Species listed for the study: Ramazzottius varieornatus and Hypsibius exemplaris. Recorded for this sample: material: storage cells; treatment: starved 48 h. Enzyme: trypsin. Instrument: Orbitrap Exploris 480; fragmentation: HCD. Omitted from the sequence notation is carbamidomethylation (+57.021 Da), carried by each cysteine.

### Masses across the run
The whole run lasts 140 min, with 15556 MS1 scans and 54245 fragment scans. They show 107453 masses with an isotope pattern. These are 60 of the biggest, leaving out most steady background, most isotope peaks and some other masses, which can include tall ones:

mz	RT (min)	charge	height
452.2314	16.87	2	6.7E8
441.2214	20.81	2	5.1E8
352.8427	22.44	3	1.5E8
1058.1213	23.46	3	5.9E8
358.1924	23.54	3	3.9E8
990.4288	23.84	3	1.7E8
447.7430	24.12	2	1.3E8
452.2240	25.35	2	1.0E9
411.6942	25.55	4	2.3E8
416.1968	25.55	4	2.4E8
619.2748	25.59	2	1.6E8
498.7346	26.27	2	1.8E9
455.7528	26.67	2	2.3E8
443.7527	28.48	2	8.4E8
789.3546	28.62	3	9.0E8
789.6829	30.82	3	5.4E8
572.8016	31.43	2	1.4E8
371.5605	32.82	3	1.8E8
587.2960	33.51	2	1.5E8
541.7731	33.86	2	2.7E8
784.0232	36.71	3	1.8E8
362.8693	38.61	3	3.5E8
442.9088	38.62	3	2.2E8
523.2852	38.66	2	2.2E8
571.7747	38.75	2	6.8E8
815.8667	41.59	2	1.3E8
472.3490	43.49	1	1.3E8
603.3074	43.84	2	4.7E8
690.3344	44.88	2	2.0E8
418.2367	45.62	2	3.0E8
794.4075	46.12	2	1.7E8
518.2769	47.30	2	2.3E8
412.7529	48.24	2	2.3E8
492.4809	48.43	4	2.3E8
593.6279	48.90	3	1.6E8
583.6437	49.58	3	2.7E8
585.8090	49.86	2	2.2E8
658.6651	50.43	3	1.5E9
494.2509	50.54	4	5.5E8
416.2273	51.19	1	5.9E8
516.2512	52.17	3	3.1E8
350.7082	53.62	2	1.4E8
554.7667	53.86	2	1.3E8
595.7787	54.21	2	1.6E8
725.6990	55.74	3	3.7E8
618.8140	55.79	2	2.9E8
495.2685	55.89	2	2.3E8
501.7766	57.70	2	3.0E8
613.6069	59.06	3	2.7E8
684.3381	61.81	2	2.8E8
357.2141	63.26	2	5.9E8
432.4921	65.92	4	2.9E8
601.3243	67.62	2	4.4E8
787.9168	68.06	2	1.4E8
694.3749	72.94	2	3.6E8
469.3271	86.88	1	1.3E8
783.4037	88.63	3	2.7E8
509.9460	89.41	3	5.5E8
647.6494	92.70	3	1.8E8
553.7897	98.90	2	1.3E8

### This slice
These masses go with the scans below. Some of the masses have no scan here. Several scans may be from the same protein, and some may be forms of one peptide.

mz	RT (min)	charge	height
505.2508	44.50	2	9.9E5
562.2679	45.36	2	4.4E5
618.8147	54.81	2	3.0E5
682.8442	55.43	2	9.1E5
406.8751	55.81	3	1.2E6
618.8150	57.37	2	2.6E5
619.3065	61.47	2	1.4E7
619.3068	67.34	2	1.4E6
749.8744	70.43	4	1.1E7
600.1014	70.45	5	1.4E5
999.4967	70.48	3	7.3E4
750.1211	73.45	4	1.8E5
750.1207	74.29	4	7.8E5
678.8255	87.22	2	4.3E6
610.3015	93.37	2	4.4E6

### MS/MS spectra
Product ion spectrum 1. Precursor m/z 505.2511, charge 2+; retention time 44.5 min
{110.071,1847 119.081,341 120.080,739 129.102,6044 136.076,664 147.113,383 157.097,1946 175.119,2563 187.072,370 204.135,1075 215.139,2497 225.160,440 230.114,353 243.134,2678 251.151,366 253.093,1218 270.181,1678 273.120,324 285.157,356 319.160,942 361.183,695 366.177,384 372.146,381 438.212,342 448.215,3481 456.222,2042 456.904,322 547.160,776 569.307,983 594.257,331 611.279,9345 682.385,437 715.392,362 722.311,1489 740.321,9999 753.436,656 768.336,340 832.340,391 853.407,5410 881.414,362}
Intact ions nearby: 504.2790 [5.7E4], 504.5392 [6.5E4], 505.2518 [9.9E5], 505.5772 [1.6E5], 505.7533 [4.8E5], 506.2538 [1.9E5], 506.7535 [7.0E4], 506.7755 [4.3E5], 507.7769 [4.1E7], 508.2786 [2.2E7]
Candidate sequences:
  GVIEYSADR 99%
Ion assignments:
y_1 175.119
y_3 361.183
y_4 448.215
y_5 611.279
y_6 740.321
y_7 853.407
b_2 157.097
b_3 270.181
y_2-NH3 273.120
y_5-NH3 594.257
y_6-H2O 722.311
a_2 129.102
int AD 187.072
int IE-CO 215.139
int IE 243.134
immonium Y 136.076

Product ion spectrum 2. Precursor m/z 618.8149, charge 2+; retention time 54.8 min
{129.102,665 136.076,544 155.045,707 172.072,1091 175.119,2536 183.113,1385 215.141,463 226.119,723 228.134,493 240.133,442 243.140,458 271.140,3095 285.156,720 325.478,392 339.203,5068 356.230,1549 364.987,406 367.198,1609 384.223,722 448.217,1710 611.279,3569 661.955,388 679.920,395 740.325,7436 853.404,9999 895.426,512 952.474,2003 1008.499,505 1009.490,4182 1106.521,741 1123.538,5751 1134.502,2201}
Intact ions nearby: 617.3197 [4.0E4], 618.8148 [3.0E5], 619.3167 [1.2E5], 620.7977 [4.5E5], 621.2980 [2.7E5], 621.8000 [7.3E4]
Relative to scan 1, this peptide measures about 227.13 Da heavier. Shared peaks include that scan's y_1, y_4, y_5, y_6 and y_7. Moved by the same mass: scan 1's b_2 to 384.223 (b_4 here).
Candidate sequences:
  INGVIEYSADR 99%
Ion assignments:
y_1 175.119
y_4 448.217
y_5 611.279
y_6 740.325
y_7 853.404
y_8 952.474
y_9 1009.490
y_10 1123.538
b_2 228.134
b_3 285.156
b_4 384.223
y_10-NH3 1106.521
b_4-NH3 367.198
a_4 356.230
int NG 172.072
int NGV 271.140
immonium Y 136.076

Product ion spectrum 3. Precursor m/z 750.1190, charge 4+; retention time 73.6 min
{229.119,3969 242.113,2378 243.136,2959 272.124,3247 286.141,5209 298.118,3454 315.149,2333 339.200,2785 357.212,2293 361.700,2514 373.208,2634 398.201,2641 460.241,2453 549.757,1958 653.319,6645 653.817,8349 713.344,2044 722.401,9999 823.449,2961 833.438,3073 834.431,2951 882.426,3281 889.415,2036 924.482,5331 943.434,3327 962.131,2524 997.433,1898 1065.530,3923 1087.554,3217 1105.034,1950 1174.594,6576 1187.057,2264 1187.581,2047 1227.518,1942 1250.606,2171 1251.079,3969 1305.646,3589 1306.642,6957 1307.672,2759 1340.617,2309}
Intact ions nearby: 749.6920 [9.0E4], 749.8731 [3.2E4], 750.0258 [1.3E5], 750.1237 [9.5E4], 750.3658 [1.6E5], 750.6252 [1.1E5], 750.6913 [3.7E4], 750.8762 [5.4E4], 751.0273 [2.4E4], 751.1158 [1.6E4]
Candidate sequences:
  IN[+0.9840]GVIEYSADRQYVDVSYTTPHQNVK 85%
Ion assignments:
y_6 722.401
y_6++ 361.700
y_7 823.449
y_8 924.482
y_9 1087.554
y_10 1174.594
y_21++ 1250.606
y_25+++ 962.131
b_2 229.119
b_3 286.141
b_21++ 1187.057
int N[+0.9840]GV 272.124

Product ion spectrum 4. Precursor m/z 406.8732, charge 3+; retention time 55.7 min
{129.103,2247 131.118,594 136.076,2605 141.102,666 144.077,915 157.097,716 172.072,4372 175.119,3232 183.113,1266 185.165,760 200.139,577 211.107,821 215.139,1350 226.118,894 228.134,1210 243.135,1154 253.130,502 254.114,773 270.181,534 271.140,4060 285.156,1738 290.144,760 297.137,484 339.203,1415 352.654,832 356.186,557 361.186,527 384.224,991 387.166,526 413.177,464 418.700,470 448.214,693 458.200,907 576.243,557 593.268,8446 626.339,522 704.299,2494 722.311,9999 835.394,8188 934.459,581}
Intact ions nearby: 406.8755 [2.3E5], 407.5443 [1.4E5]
Compared with scan 2, this peptide measures about 18.02 Da lighter. The peaks in common include that scan's b_2, b_3, b_4 and y_1. Moved by the same mass: scan 2's y_5 to 593.268, y_6 to 722.311, y_7 to 835.394, y_8 to 934.459.
Candidate sequences:
  INGVIEYS[-18.0106]ADR 80%
Ion assignments:
y_1 175.119
y_2 290.144
y_3 361.186
y_5 593.268
y_5++ 297.137
y_6 722.311
y_7 835.394
y_8 934.459
b_2 228.134
b_3 285.156
b_4 384.224
y_4-NH3 413.177
y_5-NH3 576.243
y_6-H2O 704.299
y_6-H2O++ 352.654
b_2-NH3 211.107
a_2 200.139
int GV-CO 129.103
int NG-CO 144.077
int GV 157.097
int NG 172.072
int IE-CO 215.139
int IE 243.135
int GVI 270.181
int NGV 271.140
immonium Y 136.076

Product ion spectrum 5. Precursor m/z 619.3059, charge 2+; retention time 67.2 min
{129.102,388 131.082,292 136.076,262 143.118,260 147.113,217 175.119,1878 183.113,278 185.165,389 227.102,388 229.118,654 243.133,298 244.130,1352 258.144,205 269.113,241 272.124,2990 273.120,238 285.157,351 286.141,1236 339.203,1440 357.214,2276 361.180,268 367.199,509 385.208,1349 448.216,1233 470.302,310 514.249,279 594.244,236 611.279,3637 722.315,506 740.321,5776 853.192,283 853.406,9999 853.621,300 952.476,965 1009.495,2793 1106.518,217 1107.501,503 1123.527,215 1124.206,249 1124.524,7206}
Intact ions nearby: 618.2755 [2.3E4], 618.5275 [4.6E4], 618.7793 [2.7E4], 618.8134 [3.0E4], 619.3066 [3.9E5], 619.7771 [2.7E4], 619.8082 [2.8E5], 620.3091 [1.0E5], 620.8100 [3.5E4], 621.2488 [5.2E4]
Relative to scan 2, this peptide measures about 0.98 Da heavier. The peaks in common include scan 2's y_1, y_4, y_5, y_6, y_7, y_8 and y_9. Moved by the same mass: scan 2's b_2 to 229.118, b_3 to 286.141, b_4 to 385.208, y_10 to 1124.524.
Candidate sequences:
  IN[+0.9840]GVIEYSADR 99%
Ion assignments:
y_1 175.119
y_3 361.180
y_4 448.216
y_5 611.279
y_6 740.321
y_7 853.406
y_8 952.476
y_9 1009.495
y_10 1124.524
b_2 229.118
b_3 286.141
b_4 385.208
y_2-NH3 273.120
y_6-H2O 722.315
y_10-H2O 1106.518
y_10-NH3 1107.501
b_3-NH3 269.113
b_4-H2O 367.199
a_3 258.144
a_4 357.214
int IE 243.133
int N[+0.9840]GV 272.124
immonium Y 136.076

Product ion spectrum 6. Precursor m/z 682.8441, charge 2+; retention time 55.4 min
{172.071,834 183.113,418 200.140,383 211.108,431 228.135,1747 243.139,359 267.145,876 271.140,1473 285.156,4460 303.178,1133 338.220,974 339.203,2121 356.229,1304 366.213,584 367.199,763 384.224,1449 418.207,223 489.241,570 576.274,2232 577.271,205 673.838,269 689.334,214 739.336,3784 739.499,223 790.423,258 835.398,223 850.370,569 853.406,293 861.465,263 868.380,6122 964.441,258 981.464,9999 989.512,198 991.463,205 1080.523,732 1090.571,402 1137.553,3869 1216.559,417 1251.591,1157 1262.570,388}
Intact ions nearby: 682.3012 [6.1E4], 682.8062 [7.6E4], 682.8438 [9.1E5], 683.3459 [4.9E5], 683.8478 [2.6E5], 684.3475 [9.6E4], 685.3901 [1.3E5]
Relative to scan 2, the neutral mass is about 128.06 Da heavier. The peaks in common include scan 2's b_2, b_3 and b_4. Shifted by that mass: scan 2's y_1 to 303.178 (y_2 here), y_4 to 576.274 (y_5 here), y_5 to 739.336 (y_6 here), y_6 to 868.380 (y_7 here), y_7 to 981.464 (y_8 here).
Candidate sequences:
  INGVIEYSADRQ 99%
Ion assignments:
y_2 303.178
y_3 418.207
y_4 489.241
y_5 576.274
y_6 739.336
y_7 868.380
y_8 981.464
y_9 1080.523
y_10 1137.553
y_11 1251.591
b_2 228.135
b_3 285.156
b_4 384.224
y_7-H2O 850.370
y_8-NH3 964.441
b_2-NH3 211.108
b_3-H2O 267.145
b_4-H2O 366.213
b_4-NH3 367.199
a_2 200.140
a_4 356.229
precursor-H2O++ 673.838
int NG 172.071
int NGV 271.140

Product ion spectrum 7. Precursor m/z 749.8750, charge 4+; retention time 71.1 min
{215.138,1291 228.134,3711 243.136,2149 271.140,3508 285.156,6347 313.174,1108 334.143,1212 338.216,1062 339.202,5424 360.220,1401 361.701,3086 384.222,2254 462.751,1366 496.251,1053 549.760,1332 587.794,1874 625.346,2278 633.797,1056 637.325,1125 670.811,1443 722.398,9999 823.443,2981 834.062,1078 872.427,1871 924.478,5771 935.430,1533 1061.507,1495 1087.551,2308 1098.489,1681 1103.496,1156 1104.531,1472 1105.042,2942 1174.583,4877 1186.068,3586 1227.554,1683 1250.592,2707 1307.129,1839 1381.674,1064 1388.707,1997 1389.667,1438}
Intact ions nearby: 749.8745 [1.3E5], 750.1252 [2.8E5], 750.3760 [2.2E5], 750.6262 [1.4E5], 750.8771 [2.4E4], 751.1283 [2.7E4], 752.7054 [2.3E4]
Against scan 3, this peptide measures about 0.98 Da lighter. Recurring here: scan 3's y_6, y_6++, y_7, y_8, y_9, y_10 and y_21++.
Candidate sequences:
  INGVIEYSADRQYVDVSYTTPHQNVK 99%
Ion assignments:
y_3 360.220
y_5 625.346
y_5++ 313.174
y_6 722.398
y_6++ 361.701
y_7 823.443
y_8 924.478
y_8++ 462.751
y_9 1087.551
y_10 1174.583
y_10++ 587.794
y_11++ 637.325
y_19++ 1104.531
y_20++ 1186.068
y_21++ 1250.592
y_21+++ 834.062
y_22++ 1307.129
b_2 228.134
b_3 285.156
b_4 384.222
int IE-CO 215.138
int IE 243.136
int NGV 271.140
y_19++ M+1 1105.042

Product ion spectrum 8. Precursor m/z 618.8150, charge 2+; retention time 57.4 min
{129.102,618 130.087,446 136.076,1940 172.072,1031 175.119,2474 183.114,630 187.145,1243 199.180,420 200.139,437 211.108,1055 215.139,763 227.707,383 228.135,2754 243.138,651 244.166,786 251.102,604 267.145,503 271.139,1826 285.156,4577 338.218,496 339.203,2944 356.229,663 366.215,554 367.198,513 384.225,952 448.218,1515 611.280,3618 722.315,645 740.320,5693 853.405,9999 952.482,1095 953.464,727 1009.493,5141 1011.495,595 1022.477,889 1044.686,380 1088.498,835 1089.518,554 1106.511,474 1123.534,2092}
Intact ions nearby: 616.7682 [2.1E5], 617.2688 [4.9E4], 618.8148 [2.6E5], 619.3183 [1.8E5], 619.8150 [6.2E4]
The same precursor as scan 2, but 3 min later. Shared peaks include scan 2's y_1, y_4, y_5, y_6, y_7, y_8, y_9 and y_10.
Candidate sequences:
  INGVIEYSADR 99%
Ion assignments:
y_1 175.119
y_4 448.218
y_5 611.280
y_6 740.320
y_7 853.405
y_8 952.482
y_9 1009.493
y_10 1123.534
b_2 228.135
b_3 285.156
b_4 384.225
y_6-H2O 722.315
y_10-NH3 1106.511
b_2-NH3 211.108
b_3-H2O 267.145
b_4-H2O 366.215
b_4-NH3 367.198
a_2 200.139
a_4 356.229
int NG 172.072
int YS 251.102
int NGV 271.139
immonium Y 136.076

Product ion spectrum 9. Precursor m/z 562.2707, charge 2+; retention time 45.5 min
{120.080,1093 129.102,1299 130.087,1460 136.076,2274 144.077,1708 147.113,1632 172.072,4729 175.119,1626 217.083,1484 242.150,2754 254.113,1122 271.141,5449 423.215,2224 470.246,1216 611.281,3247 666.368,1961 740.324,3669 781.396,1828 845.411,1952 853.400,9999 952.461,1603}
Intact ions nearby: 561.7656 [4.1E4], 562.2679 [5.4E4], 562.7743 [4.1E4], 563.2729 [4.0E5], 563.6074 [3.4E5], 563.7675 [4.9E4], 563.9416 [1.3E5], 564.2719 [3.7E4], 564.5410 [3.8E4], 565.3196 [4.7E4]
Compared with scan 2, this peptide measures about 113.09 Da lighter. Shared peaks include that scan's y_1, y_5, y_6 and y_7. Moved by the same mass: that scan's b_3 to 172.072 (b_2 here), b_4 to 271.141 (b_3 here).
Candidate sequences:
  NGVIEYSADR 99%
Ion assignments:
y_1 175.119
y_5 611.281
y_6 740.324
y_7 853.400
b_2 172.072
b_3 271.141
b_3-NH3 254.113
a_2 144.077
immonium Y 136.076

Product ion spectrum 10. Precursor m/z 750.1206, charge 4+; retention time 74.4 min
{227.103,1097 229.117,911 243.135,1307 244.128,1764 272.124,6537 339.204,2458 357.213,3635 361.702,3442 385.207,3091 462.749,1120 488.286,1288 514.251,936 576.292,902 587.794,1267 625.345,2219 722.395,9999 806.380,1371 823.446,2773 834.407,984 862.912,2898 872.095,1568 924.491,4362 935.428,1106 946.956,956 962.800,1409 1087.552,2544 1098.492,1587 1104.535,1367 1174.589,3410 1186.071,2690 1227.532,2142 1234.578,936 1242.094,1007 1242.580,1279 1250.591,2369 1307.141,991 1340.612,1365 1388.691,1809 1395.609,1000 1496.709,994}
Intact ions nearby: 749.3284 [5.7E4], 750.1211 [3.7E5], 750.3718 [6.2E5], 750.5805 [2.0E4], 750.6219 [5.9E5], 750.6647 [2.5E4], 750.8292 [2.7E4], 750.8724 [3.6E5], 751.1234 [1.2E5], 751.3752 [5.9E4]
Same precursor as scan 3. The peaks in common include scan 3's b_2, y_6, y_6++, y_7, y_8, y_9, y_10 and y_21++.
Candidate sequences:
  IN[+0.9840]GVIEYSADRQYVDVSYTTPHQNVK 95%
Ion assignments:
y_4 488.286
y_5 625.345
y_6 722.395
y_6++ 361.702
y_7 823.446
y_8 924.491
y_8++ 462.749
y_9 1087.552
y_10 1174.589
y_10++ 587.794
y_12 1388.691
y_19++ 1104.535
y_20++ 1186.071
y_21++ 1250.591
y_22++ 1307.141
b_2 229.117
b_4 385.207
b_15++ 862.912
y_21-NH3++ 1242.094
b_17-H2O++ 946.956
a_4 357.213
int IE 243.135
int N[+0.9840]GV 272.124
int PHQNV 576.292

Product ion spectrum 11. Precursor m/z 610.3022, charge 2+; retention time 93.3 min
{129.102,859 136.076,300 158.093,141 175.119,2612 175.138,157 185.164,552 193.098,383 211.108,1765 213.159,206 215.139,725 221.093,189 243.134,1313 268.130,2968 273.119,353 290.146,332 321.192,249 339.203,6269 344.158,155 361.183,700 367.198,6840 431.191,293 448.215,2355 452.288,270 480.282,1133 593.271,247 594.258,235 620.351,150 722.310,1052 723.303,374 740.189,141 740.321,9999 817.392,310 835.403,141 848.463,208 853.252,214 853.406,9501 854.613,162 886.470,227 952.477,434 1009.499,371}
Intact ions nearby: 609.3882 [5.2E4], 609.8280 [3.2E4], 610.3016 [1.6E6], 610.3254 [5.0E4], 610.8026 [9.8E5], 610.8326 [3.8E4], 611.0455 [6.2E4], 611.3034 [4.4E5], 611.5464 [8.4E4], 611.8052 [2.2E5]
Compared with scan 2, this peptide measures about 17.03 Da lighter. The peaks in common include that scan's y_1, y_4, y_6, y_7, y_8 and y_9. Moved by the same mass: that scan's b_2 to 211.108, b_3 to 268.130, b_4 to 367.198.
Candidate sequences:
  IN[-17.0265]GVIEYSADR 75%
Ion assignments:
y_1 175.119
y_2 290.146
y_3 361.183
y_4 448.215
y_6 740.321
y_7 853.406
y_8 952.477
y_9 1009.499
b_2 211.108
b_3 268.130
b_4 367.198
b_5 480.282
y_1-NH3 158.093
y_2-NH3 273.119
y_3-NH3 344.158
y_4-NH3 431.191
y_5-H2O 593.271
y_5-NH3 594.258
y_6-H2O 722.310
b_2-H2O 193.098
a_4 339.203
a_5 452.288
int VI-CO 185.164
int VI 213.159
int IE-CO 215.139
int IE 243.134
immonium Y 136.076

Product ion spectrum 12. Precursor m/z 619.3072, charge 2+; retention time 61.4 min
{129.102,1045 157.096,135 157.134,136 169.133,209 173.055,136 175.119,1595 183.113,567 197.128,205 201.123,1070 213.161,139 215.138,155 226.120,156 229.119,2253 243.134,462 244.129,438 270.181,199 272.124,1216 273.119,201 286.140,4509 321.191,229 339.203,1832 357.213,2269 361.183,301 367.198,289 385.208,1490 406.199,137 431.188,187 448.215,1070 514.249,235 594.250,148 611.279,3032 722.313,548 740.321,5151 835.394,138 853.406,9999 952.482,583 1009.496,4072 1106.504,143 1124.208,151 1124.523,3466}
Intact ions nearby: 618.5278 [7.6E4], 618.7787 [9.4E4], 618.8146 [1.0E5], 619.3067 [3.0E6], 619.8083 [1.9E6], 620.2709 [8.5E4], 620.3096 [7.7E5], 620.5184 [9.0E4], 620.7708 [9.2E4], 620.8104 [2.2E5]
Same precursor as scan 5, but 6 min earlier. Shared peaks include scan 5's y_3, y_4, y_5, y_6, y_7, y_8, y_9 and y_10.
Candidate sequences:
  IN[+0.9840]GVIEYSADR 99%
Ion assignments:
y_1 175.119
y_3 361.183
y_4 448.215
y_5 611.279
y_6 740.321
y_7 853.406
y_8 952.482
y_9 1009.496
y_10 1124.523
b_2 229.119
b_3 286.140
b_4 385.208
y_2-NH3 273.119
y_4-NH3 431.188
y_5-NH3 594.250
y_6-H2O 722.313
y_7-H2O 835.394
y_10-H2O 1106.504
b_4-H2O 367.198
a_2 201.123
a_4 357.213
int GV-CO 129.102
int GV 157.096
int N[+0.9840]G 173.055
int VI 213.161
int IE-CO 215.138
int IE 243.134
int GVI 270.181
int N[+0.9840]GV 272.124
int IEY 406.199

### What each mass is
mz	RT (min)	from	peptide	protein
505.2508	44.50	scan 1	GVIEYSADR	Vitellogenin (A0A1D1UL42)
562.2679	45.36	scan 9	NGVIEYSADR	Vitellogenin (A0A1D1UL42)
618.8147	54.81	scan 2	INGVIEYSADR	Vitellogenin (A0A1D1UL42)
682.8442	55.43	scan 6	INGVIEYSADRQ	Vitellogenin (A0A1D1UL42)
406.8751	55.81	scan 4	INGVIEYS[-18.0106]ADR (uncertain)	Vitellogenin (A0A1D1UL42), if the peptide is right
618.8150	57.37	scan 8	INGVIEYSADR	Vitellogenin (A0A1D1UL42)
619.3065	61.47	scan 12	IN[+0.9840]GVIEYSADR	Vitellogenin (A0A1D1UL42)
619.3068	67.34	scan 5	IN[+0.9840]GVIEYSADR	Vitellogenin (A0A1D1UL42)
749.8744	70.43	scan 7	INGVIEYSADRQYVDVSYTTPHQNVK	Vitellogenin (A0A1D1UL42)
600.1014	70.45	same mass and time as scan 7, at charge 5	INGVIEYSADRQYVDVSYTTPHQNVK	Vitellogenin (A0A1D1UL42)
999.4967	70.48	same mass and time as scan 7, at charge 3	INGVIEYSADRQYVDVSYTTPHQNVK	Vitellogenin (A0A1D1UL42)
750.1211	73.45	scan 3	IN[+0.9840]GVIEYSADRQYVDVSYTTPHQNVK	Vitellogenin (A0A1D1UL42)
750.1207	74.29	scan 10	IN[+0.9840]GVIEYSADRQYVDVSYTTPHQNVK	Vitellogenin (A0A1D1UL42)
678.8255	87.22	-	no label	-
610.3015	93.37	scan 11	IN[-17.0265]GVIEYSADR (uncertain)	Vitellogenin (A0A1D1UL42), if the peptide is right

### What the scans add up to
- Scans 1, 2, 3, 5, 6, 7, 8, 9, 10 and 12: 5 peptides of Vitellogenin (RvY_01073-1, A0A1D1UL42). These scans cover residues 1505-1530 of its 1785 residues. Scans 4 and 11 may belong here too.